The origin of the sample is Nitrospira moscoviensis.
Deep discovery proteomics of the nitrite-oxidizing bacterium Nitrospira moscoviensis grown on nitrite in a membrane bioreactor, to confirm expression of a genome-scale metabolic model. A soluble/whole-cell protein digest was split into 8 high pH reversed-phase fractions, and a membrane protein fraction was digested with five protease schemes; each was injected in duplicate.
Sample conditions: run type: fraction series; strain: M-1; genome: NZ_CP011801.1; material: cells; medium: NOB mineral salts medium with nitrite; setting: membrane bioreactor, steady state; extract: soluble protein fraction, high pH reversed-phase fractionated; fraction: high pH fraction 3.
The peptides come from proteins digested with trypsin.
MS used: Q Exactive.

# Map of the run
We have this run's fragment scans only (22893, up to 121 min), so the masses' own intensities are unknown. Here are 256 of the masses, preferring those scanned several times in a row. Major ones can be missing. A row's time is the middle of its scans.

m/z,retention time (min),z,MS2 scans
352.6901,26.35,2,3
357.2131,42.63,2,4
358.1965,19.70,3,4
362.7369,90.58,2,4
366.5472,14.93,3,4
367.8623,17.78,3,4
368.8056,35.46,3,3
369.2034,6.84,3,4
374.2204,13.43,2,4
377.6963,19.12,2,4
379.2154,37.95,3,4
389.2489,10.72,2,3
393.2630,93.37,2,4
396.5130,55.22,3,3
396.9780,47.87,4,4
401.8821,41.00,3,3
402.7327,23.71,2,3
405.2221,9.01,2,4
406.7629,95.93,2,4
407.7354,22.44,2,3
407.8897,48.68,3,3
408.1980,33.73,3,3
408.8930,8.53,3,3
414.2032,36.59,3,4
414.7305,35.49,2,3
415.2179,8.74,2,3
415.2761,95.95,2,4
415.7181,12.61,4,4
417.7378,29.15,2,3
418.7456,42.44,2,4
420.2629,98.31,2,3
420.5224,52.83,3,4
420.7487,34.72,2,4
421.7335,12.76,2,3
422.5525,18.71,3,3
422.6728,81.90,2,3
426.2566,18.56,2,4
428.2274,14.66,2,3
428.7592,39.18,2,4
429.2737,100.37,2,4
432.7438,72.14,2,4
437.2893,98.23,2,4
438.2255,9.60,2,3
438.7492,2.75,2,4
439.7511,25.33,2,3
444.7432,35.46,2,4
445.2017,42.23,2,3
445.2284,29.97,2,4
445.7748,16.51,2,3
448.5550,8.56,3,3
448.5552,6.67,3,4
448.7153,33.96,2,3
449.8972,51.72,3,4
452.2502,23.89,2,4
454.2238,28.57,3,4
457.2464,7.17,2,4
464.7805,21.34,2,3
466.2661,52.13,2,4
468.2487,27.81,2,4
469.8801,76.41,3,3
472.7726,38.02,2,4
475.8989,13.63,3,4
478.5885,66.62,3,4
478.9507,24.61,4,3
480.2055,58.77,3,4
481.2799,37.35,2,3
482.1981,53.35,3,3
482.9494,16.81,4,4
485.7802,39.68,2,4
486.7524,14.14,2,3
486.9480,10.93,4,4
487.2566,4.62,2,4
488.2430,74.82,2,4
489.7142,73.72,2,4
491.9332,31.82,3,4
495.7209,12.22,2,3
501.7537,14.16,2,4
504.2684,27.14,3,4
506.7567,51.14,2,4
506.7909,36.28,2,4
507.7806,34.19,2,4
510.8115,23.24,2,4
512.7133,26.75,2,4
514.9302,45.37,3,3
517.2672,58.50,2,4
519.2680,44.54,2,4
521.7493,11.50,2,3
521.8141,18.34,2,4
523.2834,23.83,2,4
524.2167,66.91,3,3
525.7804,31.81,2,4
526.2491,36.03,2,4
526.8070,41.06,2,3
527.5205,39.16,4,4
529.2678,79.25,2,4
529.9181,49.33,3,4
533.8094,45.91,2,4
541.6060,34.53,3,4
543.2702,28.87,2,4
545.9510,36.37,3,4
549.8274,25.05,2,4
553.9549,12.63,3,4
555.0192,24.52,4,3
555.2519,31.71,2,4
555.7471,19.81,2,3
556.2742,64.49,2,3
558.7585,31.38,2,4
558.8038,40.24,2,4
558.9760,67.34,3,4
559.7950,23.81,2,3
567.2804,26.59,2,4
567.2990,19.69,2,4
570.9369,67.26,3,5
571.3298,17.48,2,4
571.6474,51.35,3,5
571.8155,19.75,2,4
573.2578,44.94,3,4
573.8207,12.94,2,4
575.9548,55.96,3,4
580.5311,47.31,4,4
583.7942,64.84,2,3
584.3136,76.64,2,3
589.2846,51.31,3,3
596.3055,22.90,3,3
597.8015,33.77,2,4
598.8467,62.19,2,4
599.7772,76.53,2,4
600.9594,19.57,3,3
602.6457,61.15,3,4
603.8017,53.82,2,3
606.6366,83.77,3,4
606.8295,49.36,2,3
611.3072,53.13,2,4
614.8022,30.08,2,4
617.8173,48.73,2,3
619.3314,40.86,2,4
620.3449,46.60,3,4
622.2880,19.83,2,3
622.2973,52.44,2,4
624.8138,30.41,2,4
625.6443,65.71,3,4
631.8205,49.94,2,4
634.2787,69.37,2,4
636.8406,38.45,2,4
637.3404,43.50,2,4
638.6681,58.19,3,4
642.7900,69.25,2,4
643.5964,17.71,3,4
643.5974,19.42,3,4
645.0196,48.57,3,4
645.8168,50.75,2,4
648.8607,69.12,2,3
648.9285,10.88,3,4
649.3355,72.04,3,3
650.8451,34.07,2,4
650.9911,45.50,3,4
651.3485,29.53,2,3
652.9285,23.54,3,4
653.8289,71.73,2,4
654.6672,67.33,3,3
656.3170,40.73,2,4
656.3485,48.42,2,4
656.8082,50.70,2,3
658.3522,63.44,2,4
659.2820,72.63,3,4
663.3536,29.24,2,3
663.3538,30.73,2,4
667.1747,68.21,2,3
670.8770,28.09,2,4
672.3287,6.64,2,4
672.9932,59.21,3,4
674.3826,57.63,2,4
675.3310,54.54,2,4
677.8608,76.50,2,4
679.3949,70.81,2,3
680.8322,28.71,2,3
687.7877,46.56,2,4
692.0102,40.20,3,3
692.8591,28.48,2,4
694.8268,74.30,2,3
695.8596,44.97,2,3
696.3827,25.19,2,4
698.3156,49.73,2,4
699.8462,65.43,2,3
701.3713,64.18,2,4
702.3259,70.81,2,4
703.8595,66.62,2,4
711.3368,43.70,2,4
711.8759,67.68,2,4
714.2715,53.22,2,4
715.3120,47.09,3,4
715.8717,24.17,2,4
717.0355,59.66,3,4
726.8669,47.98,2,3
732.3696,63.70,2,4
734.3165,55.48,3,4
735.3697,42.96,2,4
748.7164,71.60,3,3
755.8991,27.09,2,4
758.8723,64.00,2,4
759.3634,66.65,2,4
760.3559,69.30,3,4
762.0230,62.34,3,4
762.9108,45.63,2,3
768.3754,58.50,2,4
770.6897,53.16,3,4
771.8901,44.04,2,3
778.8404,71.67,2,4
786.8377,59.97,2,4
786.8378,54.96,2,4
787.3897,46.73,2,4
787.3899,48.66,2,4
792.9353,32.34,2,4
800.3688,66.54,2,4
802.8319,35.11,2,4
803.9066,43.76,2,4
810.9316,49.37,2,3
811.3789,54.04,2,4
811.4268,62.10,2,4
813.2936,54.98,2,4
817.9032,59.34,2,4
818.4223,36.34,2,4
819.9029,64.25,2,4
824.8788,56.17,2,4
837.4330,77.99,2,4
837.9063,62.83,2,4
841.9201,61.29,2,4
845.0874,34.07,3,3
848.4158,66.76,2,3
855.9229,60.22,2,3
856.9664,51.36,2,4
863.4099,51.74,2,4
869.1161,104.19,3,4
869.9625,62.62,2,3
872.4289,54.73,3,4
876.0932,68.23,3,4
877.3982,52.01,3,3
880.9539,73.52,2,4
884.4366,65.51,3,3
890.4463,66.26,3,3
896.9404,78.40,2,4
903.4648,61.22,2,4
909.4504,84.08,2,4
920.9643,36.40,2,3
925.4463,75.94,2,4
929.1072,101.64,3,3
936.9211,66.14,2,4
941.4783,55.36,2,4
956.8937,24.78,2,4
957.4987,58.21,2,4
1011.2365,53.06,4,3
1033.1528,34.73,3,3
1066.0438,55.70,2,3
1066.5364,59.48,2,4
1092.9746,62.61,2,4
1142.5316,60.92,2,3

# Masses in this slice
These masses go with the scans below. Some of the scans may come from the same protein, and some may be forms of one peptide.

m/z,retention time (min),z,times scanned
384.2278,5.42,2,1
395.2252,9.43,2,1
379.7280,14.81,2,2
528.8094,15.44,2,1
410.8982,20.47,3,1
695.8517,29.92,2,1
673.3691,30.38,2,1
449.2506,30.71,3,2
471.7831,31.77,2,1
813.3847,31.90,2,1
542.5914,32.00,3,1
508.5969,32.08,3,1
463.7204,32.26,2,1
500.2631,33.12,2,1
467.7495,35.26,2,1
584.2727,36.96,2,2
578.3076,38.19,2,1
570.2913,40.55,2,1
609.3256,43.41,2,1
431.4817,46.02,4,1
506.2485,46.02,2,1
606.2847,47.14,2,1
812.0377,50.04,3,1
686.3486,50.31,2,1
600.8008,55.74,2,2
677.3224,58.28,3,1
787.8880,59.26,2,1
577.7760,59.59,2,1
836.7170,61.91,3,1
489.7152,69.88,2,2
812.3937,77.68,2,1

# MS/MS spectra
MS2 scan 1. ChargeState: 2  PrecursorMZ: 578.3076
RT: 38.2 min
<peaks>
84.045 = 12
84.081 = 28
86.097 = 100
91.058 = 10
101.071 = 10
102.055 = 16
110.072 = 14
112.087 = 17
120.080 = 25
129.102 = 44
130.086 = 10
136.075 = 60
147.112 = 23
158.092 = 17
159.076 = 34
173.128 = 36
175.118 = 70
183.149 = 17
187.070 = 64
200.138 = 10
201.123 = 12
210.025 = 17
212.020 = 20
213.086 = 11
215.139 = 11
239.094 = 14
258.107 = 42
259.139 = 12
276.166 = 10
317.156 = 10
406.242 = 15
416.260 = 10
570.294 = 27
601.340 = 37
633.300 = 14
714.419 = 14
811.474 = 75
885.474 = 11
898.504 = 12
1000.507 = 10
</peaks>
Identified fragments: 84.045 = immonium Q-NH3; 86.097 = immonium L/I; 101.071 = immonium Q; 112.087 = immonium R-NH3; 158.092 = y1-NH3; 159.076 = a2; 175.118 = y1; 187.070 = b2; 258.107 = b3; 406.242 = y8^2; 416.260 = y4; 601.340 = y6; 714.419 = y7; 811.474 = y8; 898.504 = y9
Leading candidate: DAASPLGQVAAR
Match confidence: confident
Other contenders: none
From: Putative Peptidase M (NITMOv2_4439, A0A0K2GIM5)

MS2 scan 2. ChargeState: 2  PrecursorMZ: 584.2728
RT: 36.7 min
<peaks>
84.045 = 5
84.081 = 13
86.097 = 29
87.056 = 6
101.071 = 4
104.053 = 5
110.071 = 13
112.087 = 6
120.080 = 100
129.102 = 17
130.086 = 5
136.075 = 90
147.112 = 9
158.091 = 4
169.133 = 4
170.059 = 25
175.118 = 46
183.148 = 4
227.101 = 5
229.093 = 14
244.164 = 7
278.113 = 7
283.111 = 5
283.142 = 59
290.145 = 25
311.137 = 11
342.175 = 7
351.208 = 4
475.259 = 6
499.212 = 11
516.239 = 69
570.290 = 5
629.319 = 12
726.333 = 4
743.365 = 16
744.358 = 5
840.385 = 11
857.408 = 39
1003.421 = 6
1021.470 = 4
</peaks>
Identified fragments: 84.045 = immonium E-H2O; 86.097 = immonium L/I; 87.056 = immonium N; 112.087 = immonium R-NH3; 120.080 = immonium F; 136.075 = immonium Y; 158.091 = y1-NH3; 175.118 = y1; 227.101 = int(PE); 229.093 = int(NN); 278.113 = int(YN); 283.142 = a2; 290.145 = y2; 311.137 = b2; 342.175 = int(NNL); 499.212 = y4-NH3; 516.239 = y4; 629.319 = y5; 726.333 = y6-NH3; 743.365 = y6; 840.385 = y7-NH3; 857.408 = y7
Leading candidate: FYNNLPEDR
Match confidence: confident
Other contenders: none
From: ANTAR domain-containing protein (NITMOv2_1249, A0A0K2GAP7)

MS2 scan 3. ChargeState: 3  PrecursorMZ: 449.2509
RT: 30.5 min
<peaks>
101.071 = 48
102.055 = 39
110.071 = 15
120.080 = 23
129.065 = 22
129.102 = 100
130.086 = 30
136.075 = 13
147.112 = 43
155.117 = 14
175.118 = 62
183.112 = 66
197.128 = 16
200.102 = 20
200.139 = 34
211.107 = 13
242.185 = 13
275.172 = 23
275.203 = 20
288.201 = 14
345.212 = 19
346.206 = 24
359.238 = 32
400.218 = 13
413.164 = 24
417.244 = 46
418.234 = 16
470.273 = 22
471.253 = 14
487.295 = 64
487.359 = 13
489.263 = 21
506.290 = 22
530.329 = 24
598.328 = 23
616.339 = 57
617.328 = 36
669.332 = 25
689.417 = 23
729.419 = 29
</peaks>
Identified fragments: 101.071 = immonium Q; 102.055 = immonium E; 175.118 = y1; 288.201 = y2; 359.238 = y3; 400.218 = b4-H2O; 418.234 = b4; 470.273 = y4-NH3; 471.253 = b5-H2O; 487.295 = y4; 489.263 = b5; 598.328 = y5-H2O; 616.339 = y5; 617.328 = b6; 729.419 = y6
Leading candidate: KTSTAQLEQALR
Match confidence: confident
Other contenders: none
From: ANTAR domain-containing protein (NITMOv2_1249, A0A0K2GAP7)

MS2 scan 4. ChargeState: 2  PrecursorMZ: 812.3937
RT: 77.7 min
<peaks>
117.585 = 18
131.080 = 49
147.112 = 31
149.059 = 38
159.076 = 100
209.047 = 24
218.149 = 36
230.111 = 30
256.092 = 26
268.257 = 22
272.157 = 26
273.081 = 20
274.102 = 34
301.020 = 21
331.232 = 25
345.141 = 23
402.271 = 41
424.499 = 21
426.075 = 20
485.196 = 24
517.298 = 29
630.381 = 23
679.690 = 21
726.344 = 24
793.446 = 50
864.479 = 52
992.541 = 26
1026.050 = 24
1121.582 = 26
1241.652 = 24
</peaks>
Identified fragments: 131.080 = a2; 147.112 = y1; 159.076 = b2; 218.149 = y2; 230.111 = b3; 256.092 = int(ASD-H2O); 274.102 = int(ASD); 331.232 = y3; 345.141 = int(AASD); 402.271 = y4; 485.196 = b6-H2O; 517.298 = y5; 630.381 = y6; 793.446 = y7; 864.479 = y8; 992.541 = y9; 1121.582 = y10
Leading candidate: SAASDAEQAYIDALAK
Match confidence: confident
Other contenders: none
From: Uncharacterized protein (NITMOv2_4828, A0A0K2GJT0)

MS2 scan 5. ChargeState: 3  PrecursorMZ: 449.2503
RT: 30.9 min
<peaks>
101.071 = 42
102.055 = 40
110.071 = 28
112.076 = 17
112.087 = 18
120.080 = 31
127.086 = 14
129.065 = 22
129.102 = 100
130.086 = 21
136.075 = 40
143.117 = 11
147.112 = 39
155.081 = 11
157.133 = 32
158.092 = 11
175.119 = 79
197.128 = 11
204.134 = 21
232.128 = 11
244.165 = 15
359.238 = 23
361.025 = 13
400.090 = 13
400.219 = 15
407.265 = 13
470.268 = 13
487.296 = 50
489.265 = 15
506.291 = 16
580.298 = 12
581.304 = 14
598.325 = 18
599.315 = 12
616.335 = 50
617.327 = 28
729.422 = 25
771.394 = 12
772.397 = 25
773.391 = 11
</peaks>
The same precursor as scan 3 and at about the same time. The peaks in common include scan 3's b5, b6, y1, y3, y4, y5 and y6.
Identified fragments: 101.071 = immonium Q; 102.055 = immonium E; 112.087 = immonium R-NH3; 158.092 = y1-NH3; 175.119 = y1; 359.238 = y3; 400.219 = b4-H2O; 470.268 = y4-NH3; 487.296 = y4; 489.265 = b5; 598.325 = y5-H2O; 599.315 = b6-H2O; 616.335 = y5; 617.327 = b6; 729.422 = y6
Leading candidate: KTSTAQLEQALR
Match confidence: confident
Other contenders: none
From: ANTAR domain-containing protein (NITMOv2_1249, A0A0K2GAP7)

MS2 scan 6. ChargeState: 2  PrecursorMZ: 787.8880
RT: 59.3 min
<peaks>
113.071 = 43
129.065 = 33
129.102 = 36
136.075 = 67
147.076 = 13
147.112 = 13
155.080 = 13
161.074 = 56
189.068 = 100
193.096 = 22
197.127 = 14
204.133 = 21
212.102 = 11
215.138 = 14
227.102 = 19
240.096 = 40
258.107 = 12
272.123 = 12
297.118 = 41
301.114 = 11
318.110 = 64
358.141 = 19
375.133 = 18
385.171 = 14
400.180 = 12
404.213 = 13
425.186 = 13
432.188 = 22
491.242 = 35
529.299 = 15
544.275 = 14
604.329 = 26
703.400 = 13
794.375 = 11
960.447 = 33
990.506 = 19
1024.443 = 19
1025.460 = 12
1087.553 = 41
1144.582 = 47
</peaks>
Identified fragments: 129.102 = y1-H2O; 147.112 = y1; 155.080 = int(GP); 161.074 = a2; 189.068 = b2; 204.133 = y2; 212.102 = int(GPG); 240.096 = int(AEG-H2O); 258.107 = int(AEG); 318.110 = b3; 385.171 = int(PGTE); 404.213 = y4; 491.242 = y5; 544.275 = y11^2; 604.329 = y6; 703.400 = y7; 990.506 = y10; 1087.553 = y11; 1144.582 = y12
Leading candidate: GMEIGPGTEVLSAEGK
Match confidence: confident
Other contenders: none
From: Urease subunit alpha (ureC, A0A0K2G9Q9)

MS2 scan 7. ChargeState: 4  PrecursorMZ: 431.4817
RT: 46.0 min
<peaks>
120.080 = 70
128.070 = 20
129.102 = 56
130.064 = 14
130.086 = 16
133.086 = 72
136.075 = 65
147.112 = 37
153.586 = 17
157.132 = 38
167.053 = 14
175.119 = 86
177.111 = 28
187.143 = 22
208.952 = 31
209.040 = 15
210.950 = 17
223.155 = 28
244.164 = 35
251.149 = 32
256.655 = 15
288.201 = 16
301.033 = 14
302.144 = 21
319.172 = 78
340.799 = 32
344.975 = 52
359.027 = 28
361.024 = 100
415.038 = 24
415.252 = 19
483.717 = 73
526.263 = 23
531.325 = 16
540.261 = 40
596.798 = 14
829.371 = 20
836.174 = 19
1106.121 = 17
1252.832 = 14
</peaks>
Identified fragments: 175.119 = y1; 223.155 = a2; 251.149 = b2; 302.144 = y3-NH3; 319.172 = y3; 483.717 = b8^2; 531.325 = y5; 540.261 = b9^2; 596.798 = b10^2
Leading candidate: HIEAERDDLLVIGSR
Match confidence: fairly confident
Other contenders: none
From: Putative Universal stress protein (NITMOv2_3861, A0A0K2GH07)

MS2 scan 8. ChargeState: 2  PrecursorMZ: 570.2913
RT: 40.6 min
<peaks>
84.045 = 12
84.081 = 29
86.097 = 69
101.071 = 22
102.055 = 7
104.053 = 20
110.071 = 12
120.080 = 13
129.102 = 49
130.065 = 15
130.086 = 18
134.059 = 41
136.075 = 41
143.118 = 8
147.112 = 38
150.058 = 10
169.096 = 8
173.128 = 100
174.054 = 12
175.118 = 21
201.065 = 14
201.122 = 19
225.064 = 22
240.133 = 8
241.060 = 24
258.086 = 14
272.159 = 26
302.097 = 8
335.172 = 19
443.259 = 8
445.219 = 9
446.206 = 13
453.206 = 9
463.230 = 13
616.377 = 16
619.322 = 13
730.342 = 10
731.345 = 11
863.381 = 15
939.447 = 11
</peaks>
Identified fragments: 84.045 = immonium E-H2O; 84.081 = immonium K-NH3; 86.097 = immonium L/I; 102.055 = immonium E; 129.102 = y1-H2O; 130.086 = y1-NH3; 136.075 = immonium Y; 147.112 = y1; 173.128 = a2; 201.122 = b2; 939.447 = y7
Leading candidate: TVYNC[Carbamidomethyl]LIEK
Match confidence: fairly confident
Other contenders: none
From: Sporulation initiation inhibitor protein soj (soj, A0A0K2G784)

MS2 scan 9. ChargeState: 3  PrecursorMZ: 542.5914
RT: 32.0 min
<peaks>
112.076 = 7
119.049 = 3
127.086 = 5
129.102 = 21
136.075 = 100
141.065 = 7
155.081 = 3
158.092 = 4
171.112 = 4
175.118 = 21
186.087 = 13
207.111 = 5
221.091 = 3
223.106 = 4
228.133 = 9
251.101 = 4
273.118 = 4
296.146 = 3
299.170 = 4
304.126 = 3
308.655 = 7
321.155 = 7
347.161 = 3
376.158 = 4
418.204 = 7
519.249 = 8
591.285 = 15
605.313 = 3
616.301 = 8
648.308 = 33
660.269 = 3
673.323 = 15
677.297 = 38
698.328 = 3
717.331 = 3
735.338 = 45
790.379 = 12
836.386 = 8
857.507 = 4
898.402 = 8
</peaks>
Identified fragments: 127.086 = int(GP-CO); 136.075 = immonium Y; 155.081 = int(GP); 158.092 = y1-NH3; 175.118 = y1; 221.091 = int(YG); 273.118 = y2-NH3; 308.655 = y6^2; 418.204 = y4; 519.249 = y5; 616.301 = y6; 660.269 = b5-NH3; 673.323 = y7; 677.297 = b5; 735.338 = y13^2; 790.379 = b6; 836.386 = y8
Leading candidate: RQYNDLYGPTAGDR
Match confidence: confident
Other contenders: none
From: Urease subunit alpha (ureC, A0A0K2G9Q9)

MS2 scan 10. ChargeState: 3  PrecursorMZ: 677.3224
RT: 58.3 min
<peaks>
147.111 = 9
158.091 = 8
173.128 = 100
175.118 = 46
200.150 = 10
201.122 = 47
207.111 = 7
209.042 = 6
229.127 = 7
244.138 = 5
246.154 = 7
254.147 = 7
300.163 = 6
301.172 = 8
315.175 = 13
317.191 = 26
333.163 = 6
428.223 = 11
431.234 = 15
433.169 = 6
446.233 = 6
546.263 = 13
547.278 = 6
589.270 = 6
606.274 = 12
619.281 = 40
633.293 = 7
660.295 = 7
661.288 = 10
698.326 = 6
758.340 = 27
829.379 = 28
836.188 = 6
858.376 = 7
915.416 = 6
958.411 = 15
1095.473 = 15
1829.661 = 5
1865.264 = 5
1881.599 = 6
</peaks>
Identified fragments: 158.091 = y1-NH3; 173.128 = a2; 175.118 = y1; 201.122 = b2; 431.234 = y3; 546.263 = y4; 661.288 = y5; 758.340 = y6; 829.379 = y7; 858.376 = y15^2; 958.411 = y8; 1095.473 = y9
Leading candidate: TVLSAYLDAHEAPDDQQR with an M+1 precursor
Match confidence: confident
Other contenders: none
From: Putative DNA recombination protein RmuC (NITMOv2_0415, A0A0K2G795)

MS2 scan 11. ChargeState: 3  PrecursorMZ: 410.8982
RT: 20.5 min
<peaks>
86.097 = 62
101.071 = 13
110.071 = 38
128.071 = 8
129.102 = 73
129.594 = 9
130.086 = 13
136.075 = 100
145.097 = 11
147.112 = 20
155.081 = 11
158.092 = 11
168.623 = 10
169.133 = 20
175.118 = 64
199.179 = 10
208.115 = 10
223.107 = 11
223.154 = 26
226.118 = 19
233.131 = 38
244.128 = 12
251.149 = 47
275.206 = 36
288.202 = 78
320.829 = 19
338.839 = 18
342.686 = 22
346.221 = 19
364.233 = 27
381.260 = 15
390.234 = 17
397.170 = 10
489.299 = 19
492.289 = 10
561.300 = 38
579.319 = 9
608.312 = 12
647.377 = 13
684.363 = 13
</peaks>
Identified fragments: 86.097 = immonium L/I; 101.071 = immonium Q; 110.071 = immonium H; 129.102 = y1-H2O; 129.594 = y2-NH3^2; 130.086 = y1-NH3; 136.075 = immonium Y; 147.112 = y1; 223.154 = a2; 244.128 = int(DK); 251.149 = b2; 275.206 = y2; 346.221 = b3-H2O; 364.233 = b3; 390.234 = y3; 489.299 = y4; 492.289 = b4; 579.319 = b5
Leading candidate: HLIQSYVDKK
Match confidence: confident
Other contenders: none
From: Pup--protein ligase (pafA, A0A0K2GG80)

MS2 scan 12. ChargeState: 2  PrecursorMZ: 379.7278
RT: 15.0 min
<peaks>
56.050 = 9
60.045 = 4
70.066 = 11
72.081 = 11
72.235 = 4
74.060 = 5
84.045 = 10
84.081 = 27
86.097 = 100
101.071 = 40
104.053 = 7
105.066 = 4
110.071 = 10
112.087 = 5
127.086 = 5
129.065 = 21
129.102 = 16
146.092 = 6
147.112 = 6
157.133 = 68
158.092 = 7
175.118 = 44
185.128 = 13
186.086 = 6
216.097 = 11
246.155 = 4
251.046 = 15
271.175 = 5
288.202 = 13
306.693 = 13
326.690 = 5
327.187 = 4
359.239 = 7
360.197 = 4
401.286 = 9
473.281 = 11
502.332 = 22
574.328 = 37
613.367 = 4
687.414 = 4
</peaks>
Identified fragments: 74.060 = immonium T; 84.045 = immonium Q-NH3; 86.097 = immonium L/I; 101.071 = a2; 112.087 = immonium R-NH3; 129.065 = b2; 158.092 = y1-NH3; 175.118 = y1; 186.086 = int(GQ); 271.175 = y2-NH3; 288.202 = y2; 306.693 = y5-H2O^2; 401.286 = y3; 502.332 = y4; 613.367 = y5-NH3; 687.414 = y6
Leading candidate: AGQTLLR
Match confidence: confident
Other contenders: none
From: Putative Universal stress protein (NITMOv2_3861, A0A0K2GH07)

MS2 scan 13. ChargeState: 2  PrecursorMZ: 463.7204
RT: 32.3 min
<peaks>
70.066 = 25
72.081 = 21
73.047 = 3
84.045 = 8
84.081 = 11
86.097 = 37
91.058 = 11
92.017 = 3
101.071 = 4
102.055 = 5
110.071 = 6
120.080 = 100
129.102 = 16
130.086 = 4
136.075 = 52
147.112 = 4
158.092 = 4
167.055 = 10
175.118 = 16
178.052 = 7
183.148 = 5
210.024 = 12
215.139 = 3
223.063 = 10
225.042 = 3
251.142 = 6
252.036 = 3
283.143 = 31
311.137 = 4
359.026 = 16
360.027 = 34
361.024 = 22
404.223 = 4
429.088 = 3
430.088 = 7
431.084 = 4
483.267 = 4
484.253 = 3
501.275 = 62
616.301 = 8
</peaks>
Identified fragments: 70.066 = immonium P; 120.080 = immonium F; 136.075 = immonium Y; 158.092 = y1-NH3; 175.118 = y1; 251.142 = y5^2; 283.143 = a2; 311.137 = b2; 404.223 = y4; 483.267 = y5-H2O; 484.253 = y5-NH3; 501.275 = y5; 616.301 = y6
Leading candidate: FYDPTAGR
Match confidence: confident
Other contenders: none
From: Lipid A export ATP-binding/permease protein MsbA (msbA, A0A0K2GHZ7)

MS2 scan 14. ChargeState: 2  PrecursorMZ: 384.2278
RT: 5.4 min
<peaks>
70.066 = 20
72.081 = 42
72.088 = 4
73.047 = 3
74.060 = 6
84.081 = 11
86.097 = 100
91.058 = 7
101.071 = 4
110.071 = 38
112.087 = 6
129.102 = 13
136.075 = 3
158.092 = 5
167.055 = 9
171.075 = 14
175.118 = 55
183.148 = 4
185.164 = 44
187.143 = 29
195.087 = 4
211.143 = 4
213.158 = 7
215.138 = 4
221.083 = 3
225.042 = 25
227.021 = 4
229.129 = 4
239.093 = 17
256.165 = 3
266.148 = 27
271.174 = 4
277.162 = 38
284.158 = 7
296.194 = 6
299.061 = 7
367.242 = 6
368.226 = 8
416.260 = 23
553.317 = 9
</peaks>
Identified fragments: 74.060 = a1; 86.097 = immonium L/I; 110.071 = immonium H; 112.087 = immonium R-NH3; 158.092 = y1-NH3; 175.118 = y1; 187.143 = a2; 195.087 = int(HG); 215.138 = b2; 229.129 = y2-NH3; 277.162 = y5^2; 416.260 = y4; 553.317 = y5
Leading candidate: TLHGIAR
Match confidence: fairly confident
Other contenders: none
From: Cell division protein FtsA (ftsA, A0A0K2G7Y0)

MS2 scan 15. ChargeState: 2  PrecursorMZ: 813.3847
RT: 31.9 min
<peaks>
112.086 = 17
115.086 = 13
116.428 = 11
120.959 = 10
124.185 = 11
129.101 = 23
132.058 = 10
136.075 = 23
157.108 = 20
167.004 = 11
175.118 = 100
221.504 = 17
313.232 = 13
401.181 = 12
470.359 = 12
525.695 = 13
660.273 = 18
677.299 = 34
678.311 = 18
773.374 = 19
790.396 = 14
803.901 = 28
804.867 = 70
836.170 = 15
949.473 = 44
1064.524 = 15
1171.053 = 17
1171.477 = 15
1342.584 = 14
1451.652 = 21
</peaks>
Identified fragments: 112.086 = immonium R-NH3; 136.075 = immonium Y; 157.108 = y1-H2O; 175.118 = y1; 401.181 = y4-NH3; 660.273 = b5-NH3; 677.299 = b5; 804.867 = p-NH3^2; 949.473 = y9; 1451.652 = b13
Leading candidate: RQYNDLYGPTAGDR
Match confidence: tentative
Other contenders: none
From: Urease subunit alpha (ureC, A0A0K2G9Q9), if the peptide is right

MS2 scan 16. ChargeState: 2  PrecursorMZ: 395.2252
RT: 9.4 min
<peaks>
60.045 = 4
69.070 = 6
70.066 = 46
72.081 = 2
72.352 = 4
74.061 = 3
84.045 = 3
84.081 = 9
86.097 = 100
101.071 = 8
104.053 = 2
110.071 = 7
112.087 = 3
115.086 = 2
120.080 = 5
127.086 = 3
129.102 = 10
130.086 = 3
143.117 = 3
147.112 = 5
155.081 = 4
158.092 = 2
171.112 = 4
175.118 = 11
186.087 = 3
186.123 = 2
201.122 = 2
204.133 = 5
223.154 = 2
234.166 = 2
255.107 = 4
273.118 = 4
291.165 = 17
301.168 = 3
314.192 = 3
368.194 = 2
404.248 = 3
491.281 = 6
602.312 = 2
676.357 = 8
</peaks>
Identified fragments: 60.045 = immonium S; 84.045 = immonium Q-NH3; 84.081 = immonium K-NH3; 86.097 = immonium L/I; 101.071 = immonium Q; 129.102 = y1-H2O; 130.086 = y1-NH3; 143.117 = a2; 147.112 = y1; 158.092 = int(GQ-CO); 171.112 = b2; 186.087 = int(GQ); 186.123 = y2-H2O; 201.122 = int(SI); 204.133 = y2; 255.107 = int(GQS-H2O); 273.118 = int(GQS); 291.165 = y3; 301.168 = y6-H2O^2; 368.194 = b4-H2O; 404.248 = y4; 491.281 = y5; 602.312 = y6-NH3; 676.357 = y7
Leading candidate: IGQSISGK
Match confidence: confident
Other contenders: none
From: ANTAR domain-containing protein (NITMOv2_1249, A0A0K2GAP7)

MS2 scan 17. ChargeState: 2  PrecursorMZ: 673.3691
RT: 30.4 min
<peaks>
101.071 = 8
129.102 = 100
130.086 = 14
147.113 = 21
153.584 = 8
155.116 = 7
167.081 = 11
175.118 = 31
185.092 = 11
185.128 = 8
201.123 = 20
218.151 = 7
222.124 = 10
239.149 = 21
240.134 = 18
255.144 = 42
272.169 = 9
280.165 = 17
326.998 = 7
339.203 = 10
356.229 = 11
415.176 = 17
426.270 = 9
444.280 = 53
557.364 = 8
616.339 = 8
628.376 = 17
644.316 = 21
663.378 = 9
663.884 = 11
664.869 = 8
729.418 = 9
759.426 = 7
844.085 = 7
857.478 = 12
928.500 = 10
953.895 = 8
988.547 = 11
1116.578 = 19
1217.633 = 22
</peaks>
The same neutral mass as scan 5, at another charge. The peaks in common include that scan's y1, y5 and y6.
Identified fragments: 101.071 = immonium Q; 175.118 = y1; 616.339 = y5; 664.869 = p-NH3^2; 729.418 = y6; 857.478 = y7; 928.500 = y8; 1116.578 = y10; 1217.633 = y11
Leading candidate: KTSTAQLEQALR
Match confidence: fairly confident
Other contenders: none
From: ANTAR domain-containing protein (NITMOv2_1249, A0A0K2GAP7)

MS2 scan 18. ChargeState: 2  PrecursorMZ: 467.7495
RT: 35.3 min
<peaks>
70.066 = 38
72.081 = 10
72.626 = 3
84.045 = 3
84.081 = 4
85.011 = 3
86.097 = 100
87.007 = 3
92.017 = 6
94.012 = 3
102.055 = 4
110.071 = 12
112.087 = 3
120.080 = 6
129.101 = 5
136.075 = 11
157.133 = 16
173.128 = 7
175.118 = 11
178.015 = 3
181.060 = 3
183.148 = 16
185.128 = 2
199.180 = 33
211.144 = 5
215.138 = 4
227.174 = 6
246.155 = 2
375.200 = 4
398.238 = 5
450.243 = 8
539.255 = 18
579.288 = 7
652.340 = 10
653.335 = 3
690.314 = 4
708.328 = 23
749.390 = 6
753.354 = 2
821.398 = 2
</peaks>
Identified fragments: 84.045 = immonium E-H2O; 86.097 = immonium L/I; 102.055 = immonium E; 112.087 = immonium R-NH3; 120.080 = immonium F; 175.118 = y1; 199.180 = a2; 227.174 = b2; 246.155 = y2; 450.243 = y4; 579.288 = y5; 690.314 = y6-H2O; 708.328 = y6
Leading candidate: LIEEGFAR
Match confidence: confident
Other contenders: none
From: Putative DNA recombination protein RmuC (NITMOv2_0415, A0A0K2G795)

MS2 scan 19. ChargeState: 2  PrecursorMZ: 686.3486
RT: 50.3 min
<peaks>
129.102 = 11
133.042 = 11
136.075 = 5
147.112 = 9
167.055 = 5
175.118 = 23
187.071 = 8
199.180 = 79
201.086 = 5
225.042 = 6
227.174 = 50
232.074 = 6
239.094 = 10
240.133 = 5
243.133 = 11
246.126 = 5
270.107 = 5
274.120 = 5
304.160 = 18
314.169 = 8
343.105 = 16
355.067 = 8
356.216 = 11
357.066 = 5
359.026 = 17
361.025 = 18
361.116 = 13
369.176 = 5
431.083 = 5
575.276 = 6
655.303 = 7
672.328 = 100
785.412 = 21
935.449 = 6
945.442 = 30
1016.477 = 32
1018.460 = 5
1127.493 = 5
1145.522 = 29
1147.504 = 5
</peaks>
Identified fragments: 133.042 = immonium C(cam); 175.118 = y1; 199.180 = a2; 201.086 = int(EA); 227.174 = b2; 232.074 = int(AC[Carbamidomethyl]); 240.133 = int(PAA); 243.133 = int(LE); 246.126 = int(C[Carbamidomethyl]L-CO); 274.120 = int(C[Carbamidomethyl]L); 304.160 = y2; 314.169 = int(LEA); 343.105 = int(EAC[Carbamidomethyl]-H2O); 356.216 = b3; 361.116 = int(EAC[Carbamidomethyl]); 369.176 = int(PAAE); 575.276 = y5; 655.303 = y6-NH3; 672.328 = y6; 785.412 = y7; 945.442 = y8; 1016.477 = y9; 1145.522 = y10
Leading candidate: LLEAC[Carbamidomethyl]LPAAEER
Match confidence: confident
Other contenders: none
From: Pup--protein ligase (pafA, A0A0K2GG80)

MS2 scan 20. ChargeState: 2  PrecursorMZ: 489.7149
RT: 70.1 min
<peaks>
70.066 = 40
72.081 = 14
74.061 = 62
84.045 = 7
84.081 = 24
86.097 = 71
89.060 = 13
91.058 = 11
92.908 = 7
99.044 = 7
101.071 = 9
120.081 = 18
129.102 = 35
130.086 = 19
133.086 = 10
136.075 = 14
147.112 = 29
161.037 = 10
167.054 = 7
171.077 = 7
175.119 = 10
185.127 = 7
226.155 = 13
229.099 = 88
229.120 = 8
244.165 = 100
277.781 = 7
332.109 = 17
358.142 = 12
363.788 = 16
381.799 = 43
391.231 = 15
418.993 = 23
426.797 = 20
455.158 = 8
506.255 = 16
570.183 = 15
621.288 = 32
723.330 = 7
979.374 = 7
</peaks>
Identified fragments: nothing assigned
Leading candidate: unknown

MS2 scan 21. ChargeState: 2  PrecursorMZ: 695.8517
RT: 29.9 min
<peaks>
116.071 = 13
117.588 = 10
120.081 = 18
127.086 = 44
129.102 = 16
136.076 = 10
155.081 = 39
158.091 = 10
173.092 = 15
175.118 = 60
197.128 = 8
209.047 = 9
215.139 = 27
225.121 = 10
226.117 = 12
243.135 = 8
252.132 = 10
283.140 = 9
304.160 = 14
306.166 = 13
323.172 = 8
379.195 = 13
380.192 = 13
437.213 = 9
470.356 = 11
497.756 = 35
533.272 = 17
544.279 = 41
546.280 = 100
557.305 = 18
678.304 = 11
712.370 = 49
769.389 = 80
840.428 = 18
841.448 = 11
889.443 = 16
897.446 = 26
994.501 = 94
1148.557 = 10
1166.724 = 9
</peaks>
Identified fragments: 127.086 = int(GP-CO); 155.081 = int(GP); 158.091 = y1-NH3; 175.118 = y1; 215.139 = a2; 225.121 = b2-H2O; 226.117 = int(PGA); 243.135 = b2; 252.132 = int(GPP); 283.140 = int(PGAG); 323.172 = int(PPGA); 379.195 = b4-H2O; 380.192 = int(PPGAG); 497.756 = y11^2; 533.272 = b6-H2O; 544.279 = y5; 546.280 = y12^2; 712.370 = y7; 769.389 = y8; 840.428 = y9; 897.446 = y10; 994.501 = y11
Leading candidate: EIGPPGAGPAPSQGR
Match confidence: confident
Other contenders: none
From: Lipoprotein (NITMOv2_2731, A0A0K2GDW1)

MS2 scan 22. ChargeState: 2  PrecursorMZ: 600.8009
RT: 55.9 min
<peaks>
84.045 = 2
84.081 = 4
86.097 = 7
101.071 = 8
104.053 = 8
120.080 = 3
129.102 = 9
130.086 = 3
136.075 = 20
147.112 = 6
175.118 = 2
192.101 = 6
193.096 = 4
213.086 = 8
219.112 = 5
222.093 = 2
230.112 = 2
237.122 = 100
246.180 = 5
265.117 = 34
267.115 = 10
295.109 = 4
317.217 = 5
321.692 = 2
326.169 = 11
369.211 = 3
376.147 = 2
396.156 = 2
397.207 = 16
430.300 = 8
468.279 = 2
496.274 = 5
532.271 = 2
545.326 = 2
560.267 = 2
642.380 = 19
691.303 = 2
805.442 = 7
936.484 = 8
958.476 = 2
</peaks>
Identified fragments: 84.081 = immonium K-NH3; 86.097 = immonium L/I; 104.053 = immonium M; 129.102 = y1-H2O; 130.086 = y1-NH3; 136.075 = immonium Y; 147.112 = y1; 213.086 = int(PD); 237.122 = a2; 246.180 = y2; 265.117 = b2; 267.115 = int(YM-CO); 295.109 = int(YM); 317.217 = y3; 321.692 = y6^2; 326.169 = int(PDL); 376.147 = int(YPD); 396.156 = b3; 397.207 = int(PDLA); 430.300 = y4; 496.274 = int(PDLAV); 545.326 = y5; 642.380 = y6; 805.442 = y7; 936.484 = y8
Leading candidate: TYMYPDLAVK
Match confidence: confident
Other contenders: none
From: ANTAR domain-containing protein (NITMOv2_1249, A0A0K2GAP7)

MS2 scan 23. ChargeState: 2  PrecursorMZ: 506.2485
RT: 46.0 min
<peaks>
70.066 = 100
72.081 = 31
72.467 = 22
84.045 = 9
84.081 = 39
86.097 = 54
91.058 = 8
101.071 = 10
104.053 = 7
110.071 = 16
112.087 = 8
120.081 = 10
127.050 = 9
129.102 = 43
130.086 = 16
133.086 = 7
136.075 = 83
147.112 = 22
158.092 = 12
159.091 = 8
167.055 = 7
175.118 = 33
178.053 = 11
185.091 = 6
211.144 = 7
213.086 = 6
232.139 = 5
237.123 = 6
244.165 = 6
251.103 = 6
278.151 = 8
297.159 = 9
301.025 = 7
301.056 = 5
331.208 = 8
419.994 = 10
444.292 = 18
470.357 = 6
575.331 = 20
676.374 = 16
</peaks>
Identified fragments: 72.081 = immonium V; 86.097 = immonium L/I; 104.053 = immonium M; 112.087 = immonium R-NH3; 136.075 = immonium Y; 158.092 = y1-NH3; 175.118 = y1; 232.139 = y2; 331.208 = y3; 444.292 = y4; 575.331 = y5; 676.374 = y6
Leading candidate: GDYTMLVGR
Match confidence: confident
Other contenders: none
From: Pup--protein ligase (NITMOv2_0805, A0A0K2G8H4)

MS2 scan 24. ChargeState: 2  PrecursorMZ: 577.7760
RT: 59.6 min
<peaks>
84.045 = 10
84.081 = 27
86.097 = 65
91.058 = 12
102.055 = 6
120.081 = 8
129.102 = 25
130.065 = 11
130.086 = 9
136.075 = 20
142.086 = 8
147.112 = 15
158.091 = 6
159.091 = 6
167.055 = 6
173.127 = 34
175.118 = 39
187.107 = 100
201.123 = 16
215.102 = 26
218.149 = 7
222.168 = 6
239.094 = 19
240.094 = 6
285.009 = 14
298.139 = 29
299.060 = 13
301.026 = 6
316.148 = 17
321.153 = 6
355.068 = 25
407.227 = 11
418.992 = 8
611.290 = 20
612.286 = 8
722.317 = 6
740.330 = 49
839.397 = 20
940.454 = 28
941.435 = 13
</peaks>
Identified fragments: 84.045 = immonium E-H2O; 102.055 = immonium E; 136.075 = immonium Y; 158.091 = y1-NH3; 159.091 = immonium W; 173.127 = int(VT-CO); 175.118 = y1; 187.107 = a2; 201.123 = int(VT); 215.102 = b2; 298.139 = b3-H2O; 316.148 = b3; 321.153 = y2-NH3; 611.290 = y4; 722.317 = y5-H2O; 740.330 = y5; 839.397 = y6; 940.454 = y7
Leading candidate: DVTVESWYR
Match confidence: confident
Other contenders: none
From: Lipid A export ATP-binding/permease protein MsbA (msbA, A0A0K2GHZ7)

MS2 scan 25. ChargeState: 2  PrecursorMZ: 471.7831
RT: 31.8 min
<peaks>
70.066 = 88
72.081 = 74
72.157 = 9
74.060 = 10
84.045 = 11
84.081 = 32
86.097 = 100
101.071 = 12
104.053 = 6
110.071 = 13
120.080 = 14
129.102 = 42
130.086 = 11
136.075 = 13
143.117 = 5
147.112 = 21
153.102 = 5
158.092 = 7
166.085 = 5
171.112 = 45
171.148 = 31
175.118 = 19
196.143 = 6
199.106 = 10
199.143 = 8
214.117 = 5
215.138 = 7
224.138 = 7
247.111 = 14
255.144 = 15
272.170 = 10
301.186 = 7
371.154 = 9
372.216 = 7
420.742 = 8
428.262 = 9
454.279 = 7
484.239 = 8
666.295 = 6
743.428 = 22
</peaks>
Identified fragments: nothing assigned
Leading candidate: unknown

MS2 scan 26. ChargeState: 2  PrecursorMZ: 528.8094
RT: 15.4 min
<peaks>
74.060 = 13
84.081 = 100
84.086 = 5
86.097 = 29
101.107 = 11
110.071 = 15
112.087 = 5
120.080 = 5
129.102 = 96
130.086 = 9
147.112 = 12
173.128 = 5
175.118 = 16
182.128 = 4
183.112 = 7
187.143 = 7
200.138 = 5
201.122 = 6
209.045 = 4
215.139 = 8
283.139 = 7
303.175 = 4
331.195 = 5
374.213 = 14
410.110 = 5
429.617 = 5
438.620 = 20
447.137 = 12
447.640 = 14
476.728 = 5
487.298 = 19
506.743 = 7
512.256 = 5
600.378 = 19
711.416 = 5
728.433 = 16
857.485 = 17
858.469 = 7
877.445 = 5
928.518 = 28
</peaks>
Identified fragments: 84.081 = immonium K-NH3; 86.097 = immonium L/I; 101.107 = a1; 112.087 = immonium R-NH3; 175.118 = y1; 182.128 = b2-H2O; 183.112 = b2-NH3; 200.138 = b2; 303.175 = y3; 374.213 = y4; 487.298 = y5; 600.378 = y6; 711.416 = y7-NH3; 728.433 = y7; 857.485 = y8; 928.518 = y9
Leading candidate: KAEQLIAAGR
Match confidence: confident
Other contenders: none
From: Pseudouridine synthase (rluB, A0A0K2G9Z3)

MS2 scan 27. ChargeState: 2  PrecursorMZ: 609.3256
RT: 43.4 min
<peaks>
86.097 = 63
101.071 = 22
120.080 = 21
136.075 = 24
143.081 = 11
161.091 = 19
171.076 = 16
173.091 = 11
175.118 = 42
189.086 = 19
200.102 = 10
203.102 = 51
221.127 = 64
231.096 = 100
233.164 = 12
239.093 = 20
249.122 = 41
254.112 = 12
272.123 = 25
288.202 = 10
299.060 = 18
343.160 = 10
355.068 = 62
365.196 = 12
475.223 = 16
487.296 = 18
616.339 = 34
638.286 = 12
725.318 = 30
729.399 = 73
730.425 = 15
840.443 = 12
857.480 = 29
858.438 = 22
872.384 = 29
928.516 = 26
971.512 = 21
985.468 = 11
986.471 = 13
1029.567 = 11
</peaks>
Relative to scan 17, this peptide measures about 128.09 Da lighter. The peaks in common include scan 17's y1, y5, y7 and y8.
Identified fragments: 86.097 = immonium L/I; 101.071 = immonium Q; 161.091 = a2; 171.076 = b2-H2O; 175.118 = y1; 189.086 = b2; 272.123 = b3-H2O; 288.202 = y2; 343.160 = b4-H2O; 487.296 = y4; 616.339 = y5; 857.480 = y7; 928.516 = y8; 1029.567 = y9
Leading candidate: TSTAQLEQALR
Match confidence: confident
Other contenders: none
From: ANTAR domain-containing protein (NITMOv2_1249, A0A0K2GAP7)
Likely interfering peptide: TEIFSYGGGER, charge 2, m/z 608.28; its peaks: 231.096 = b2; 475.223 = y5; 638.286 = y6; 725.318 = y7; 872.384 = y8; 985.468 = y9

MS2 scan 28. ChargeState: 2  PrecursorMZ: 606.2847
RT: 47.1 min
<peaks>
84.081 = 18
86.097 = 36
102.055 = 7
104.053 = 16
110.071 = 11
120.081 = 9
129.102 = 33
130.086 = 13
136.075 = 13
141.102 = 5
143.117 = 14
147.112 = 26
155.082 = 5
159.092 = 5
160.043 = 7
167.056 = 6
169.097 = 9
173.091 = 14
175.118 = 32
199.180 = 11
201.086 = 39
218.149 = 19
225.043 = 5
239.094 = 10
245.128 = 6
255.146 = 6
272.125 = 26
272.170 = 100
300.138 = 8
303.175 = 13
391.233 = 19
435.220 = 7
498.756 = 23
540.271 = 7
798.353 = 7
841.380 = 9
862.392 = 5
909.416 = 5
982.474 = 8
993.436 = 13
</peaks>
Identified fragments: 102.055 = immonium E; 120.081 = immonium F; 136.075 = immonium Y; 173.091 = a2; 175.118 = y1; 201.086 = b2; 255.146 = y2-NH3; 272.125 = b3; 272.170 = y2; 841.380 = y7
Leading candidate: AEAVGFSYDPR
Match confidence: confident
Other contenders: none
From: Lipid A export ATP-binding/permease protein MsbA (msbA, A0A0K2GHZ7)

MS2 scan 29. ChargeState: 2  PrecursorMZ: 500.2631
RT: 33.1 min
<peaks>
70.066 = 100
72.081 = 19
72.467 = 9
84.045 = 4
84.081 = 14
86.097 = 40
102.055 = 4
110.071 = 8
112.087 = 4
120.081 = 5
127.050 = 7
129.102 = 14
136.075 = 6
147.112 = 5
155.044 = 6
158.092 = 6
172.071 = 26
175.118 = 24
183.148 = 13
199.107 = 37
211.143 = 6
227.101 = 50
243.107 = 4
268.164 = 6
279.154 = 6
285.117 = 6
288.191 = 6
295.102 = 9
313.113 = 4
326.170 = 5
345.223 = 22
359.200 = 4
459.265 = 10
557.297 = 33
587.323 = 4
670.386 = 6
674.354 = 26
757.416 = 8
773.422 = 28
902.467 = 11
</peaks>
Identified fragments: 70.066 = immonium P; 86.097 = immonium L/I; 112.087 = immonium R-NH3; 155.044 = b2-NH3; 158.092 = y1-NH3; 172.071 = b2; 175.118 = y1; 183.148 = int(LP-CO); 211.143 = int(LP); 243.107 = b3; 279.154 = y5^2; 313.113 = b4-NH3; 326.170 = int(LPD); 345.223 = y3; 557.297 = y5; 670.386 = y6; 757.416 = y7
Leading candidate: GNASLPDGLR
Match confidence: confident
Other contenders: none
From: Urease subunit alpha (ureC, A0A0K2G9Q9)

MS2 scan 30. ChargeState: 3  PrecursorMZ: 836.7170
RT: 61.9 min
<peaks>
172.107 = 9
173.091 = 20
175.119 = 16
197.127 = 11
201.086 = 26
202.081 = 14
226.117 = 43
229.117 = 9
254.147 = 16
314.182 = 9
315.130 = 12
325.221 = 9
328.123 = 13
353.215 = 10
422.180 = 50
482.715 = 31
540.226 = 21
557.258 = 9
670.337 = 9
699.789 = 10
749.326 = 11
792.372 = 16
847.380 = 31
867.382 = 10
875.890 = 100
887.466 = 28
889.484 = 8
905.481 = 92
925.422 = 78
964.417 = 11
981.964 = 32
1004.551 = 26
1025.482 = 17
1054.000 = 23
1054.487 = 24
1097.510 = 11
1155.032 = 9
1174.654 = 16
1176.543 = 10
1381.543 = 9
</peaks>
Identified fragments: 173.091 = a2; 175.119 = y1; 197.127 = int(PV); 201.086 = b2; 202.081 = int(NS); 254.147 = int(VGP); 315.130 = b3; 353.215 = int(VGPV); 422.180 = y3; 482.715 = y8^2; 540.226 = y9^2; 699.789 = y12^2; 749.326 = y13^2; 792.372 = y6; 847.380 = y15^2; 867.382 = y16-NH3^2; 875.890 = y16^2; 925.422 = y17^2; 964.417 = y8; 981.964 = y18^2; 1025.482 = y19^2; 1054.000 = y20^2; 1097.510 = y21^2; 1381.543 = y12-NH3
Leading candidate: AENSGSIVGPVVFGDDGDRVDC[Carbamidomethyl]SR
Match confidence: confident
Other contenders: none
From: Type 2 DNA topoisomerase 6 subunit A (top6A, A0A0K2GCU4)

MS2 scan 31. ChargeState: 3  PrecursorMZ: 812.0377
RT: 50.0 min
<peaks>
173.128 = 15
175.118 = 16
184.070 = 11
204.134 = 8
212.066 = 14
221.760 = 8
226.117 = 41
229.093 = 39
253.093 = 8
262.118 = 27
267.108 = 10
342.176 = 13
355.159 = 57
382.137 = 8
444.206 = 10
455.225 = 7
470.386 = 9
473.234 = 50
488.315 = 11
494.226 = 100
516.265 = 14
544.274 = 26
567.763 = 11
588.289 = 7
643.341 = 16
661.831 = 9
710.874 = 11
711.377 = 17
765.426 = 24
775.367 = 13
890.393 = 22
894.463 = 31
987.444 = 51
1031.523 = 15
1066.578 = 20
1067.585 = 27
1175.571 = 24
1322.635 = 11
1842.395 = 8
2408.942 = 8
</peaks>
Identified fragments: 175.118 = y1; 212.066 = b2-NH3; 229.093 = b2; 342.176 = b3; 488.315 = y4; 516.265 = y8^2; 588.289 = y10^2; 661.831 = y11^2; 765.426 = y6; 894.463 = y7; 1031.523 = y8; 1175.571 = y10; 1322.635 = y11
Leading candidate: NNIDHETDATFGSHENYLVTR with an M+1 precursor
Match confidence: fairly confident
Other contenders: none
From: Pup--protein ligase (NITMOv2_0805, A0A0K2G8H4)

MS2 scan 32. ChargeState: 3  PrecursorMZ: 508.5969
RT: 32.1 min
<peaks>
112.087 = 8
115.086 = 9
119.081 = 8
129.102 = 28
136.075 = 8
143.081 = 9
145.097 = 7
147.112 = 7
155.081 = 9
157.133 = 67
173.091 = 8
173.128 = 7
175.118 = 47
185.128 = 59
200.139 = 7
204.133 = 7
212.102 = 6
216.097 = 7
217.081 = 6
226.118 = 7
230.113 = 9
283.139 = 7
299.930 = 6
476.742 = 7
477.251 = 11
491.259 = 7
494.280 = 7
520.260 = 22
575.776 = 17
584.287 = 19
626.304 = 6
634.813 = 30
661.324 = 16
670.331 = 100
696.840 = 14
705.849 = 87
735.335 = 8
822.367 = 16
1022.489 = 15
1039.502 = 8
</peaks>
Identified fragments: 112.087 = immonium R-NH3; 115.086 = int(AA-CO); 136.075 = immonium Y; 143.081 = int(AA); 145.097 = int(AT-CO); 155.081 = int(AT-H2O); 157.133 = a2; 173.091 = int(AT); 175.118 = y1; 185.128 = b2; 212.102 = int(TQ-H2O); 216.097 = int(QS); 217.081 = int(SE); 230.113 = int(TQ); 476.742 = y7^2; 477.251 = y3-NH3; 494.280 = y3; 520.260 = y8^2; 575.776 = y9-NH3^2; 584.287 = y9^2; 626.304 = y10-NH3^2; 634.813 = y10^2; 661.324 = y11-H2O^2; 670.331 = y11^2; 696.840 = y12-H2O^2; 705.849 = y12^2; 735.335 = y5-NH3; 822.367 = y6-NH3; 1022.489 = y8-NH3; 1039.502 = y8
Leading candidate: IAATQSLSEEYRR
Match confidence: confident
Other contenders: none
From: ANTAR domain-containing protein (NITMOv2_1249, A0A0K2GAP7)

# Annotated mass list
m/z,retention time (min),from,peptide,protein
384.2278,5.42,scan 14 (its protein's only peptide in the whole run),TLHGIAR,ftsA (rests on one peptide)
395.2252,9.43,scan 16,IGQSISGK,ANTAR domain-containing protein (A0A0K2GAP7)
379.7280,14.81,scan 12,AGQTLLR,Putative Universal stress protein (A0A0K2GH07)
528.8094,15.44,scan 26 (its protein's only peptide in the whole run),KAEQLIAAGR,rluB (rests on one peptide)
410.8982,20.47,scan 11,HLIQSYVDKK,pafA
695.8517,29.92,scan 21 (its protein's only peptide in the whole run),EIGPPGAGPAPSQGR,Lipoprotein (A0A0K2GDW1) (rests on one peptide)
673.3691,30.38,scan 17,KTSTAQLEQALR,ANTAR domain-containing protein (A0A0K2GAP7)
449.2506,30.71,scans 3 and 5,KTSTAQLEQALR,ANTAR domain-containing protein (A0A0K2GAP7)
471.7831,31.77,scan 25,unlabelled,-
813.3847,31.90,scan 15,RQYNDLYGPTAGDR (uncertain),"ureC, if the peptide is right"
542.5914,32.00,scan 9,RQYNDLYGPTAGDR,ureC
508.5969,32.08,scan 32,IAATQSLSEEYRR,ANTAR domain-containing protein (A0A0K2GAP7)
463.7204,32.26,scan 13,FYDPTAGR,msbA
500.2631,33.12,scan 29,GNASLPDGLR,ureC
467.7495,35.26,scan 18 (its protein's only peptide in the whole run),LIEEGFAR,Putative DNA recombination protein RmuC (A0A0K2G795) (rests on one peptide)
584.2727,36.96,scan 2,FYNNLPEDR,ANTAR domain-containing protein (A0A0K2GAP7)
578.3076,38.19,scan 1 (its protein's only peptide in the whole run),DAASPLGQVAAR,Putative Peptidase M (A0A0K2GIM5) (rests on one peptide)
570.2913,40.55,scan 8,TVYNC[Carbamidomethyl]LIEK,soj
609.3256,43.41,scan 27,TSTAQLEQALR,ANTAR domain-containing protein (A0A0K2GAP7)
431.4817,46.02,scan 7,HIEAERDDLLVIGSR,Putative Universal stress protein (A0A0K2GH07)
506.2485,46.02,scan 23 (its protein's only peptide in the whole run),GDYTMLVGR,Pup--protein ligase (A0A0K2G8H4) (rests on one peptide)
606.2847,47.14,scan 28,AEAVGFSYDPR,msbA
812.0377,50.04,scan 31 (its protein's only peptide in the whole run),NNIDHETDATFGSHENYLVTR with an M+1 precursor,Pup--protein ligase (A0A0K2G8H4) (rests on one peptide)
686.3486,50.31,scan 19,LLEAC[Carbamidomethyl]LPAAEER,pafA
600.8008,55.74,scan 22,TYMYPDLAVK,ANTAR domain-containing protein (A0A0K2GAP7)
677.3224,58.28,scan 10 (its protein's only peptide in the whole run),TVLSAYLDAHEAPDDQQR with an M+1 precursor,Putative DNA recombination protein RmuC (A0A0K2G795) (rests on one peptide)
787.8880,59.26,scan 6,GMEIGPGTEVLSAEGK,ureC
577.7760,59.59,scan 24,DVTVESWYR,msbA
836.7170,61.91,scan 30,AENSGSIVGPVVFGDDGDRVDC[Carbamidomethyl]SR,top6A
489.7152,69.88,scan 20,unlabelled,-
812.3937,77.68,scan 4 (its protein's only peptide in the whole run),SAASDAEQAYIDALAK,Uncharacterized protein (A0A0K2GJT0) (rests on one peptide)

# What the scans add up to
- Scans 2, 3, 5, 16, 17, 22, 27 and 32: 6 peptides of ANTAR domain-containing protein (NITMOv2_1249, A0A0K2GAP7). These scans cover residues 5-16, 119-127, 241-253, 259-266 and 284-293 of its 420 residues.
- Scans 6, 9 and 29: 3 peptides of Urease subunit alpha (ureC, A0A0K2G9Q9). These scans cover residues 6-19, 112-127 and 200-209 of its 575 residues. Scan 15 may belong here too.
- Scans 7 and 12: 2 peptides of Putative Universal stress protein (NITMOv2_3861, A0A0K2GH07). These scans cover residues 63-69 and 254-268 of its 299 residues.
- Scans 10 and 18: 2 peptides of Putative DNA recombination protein RmuC (NITMOv2_0415, A0A0K2G795). These scans cover residues 274-291 and 345-352 of its 465 residues.
- Scans 11 and 19: 2 peptides of Pup--protein ligase (pafA, A0A0K2GG80). These scans cover residues 85-96 and 331-340 of its 458 residues.
- Scans 13, 24 and 28: 3 peptides of Lipid A export ATP-binding/permease protein MsbA (msbA, A0A0K2GHZ7). These scans cover residues 320-330, 367-374 and 384-392 of its 562 residues.
- Scans 23 and 31: 2 peptides of Pup--protein ligase (NITMOv2_0805, A0A0K2G8H4). These scans cover residues 121-141 and 349-357 of its 498 residues.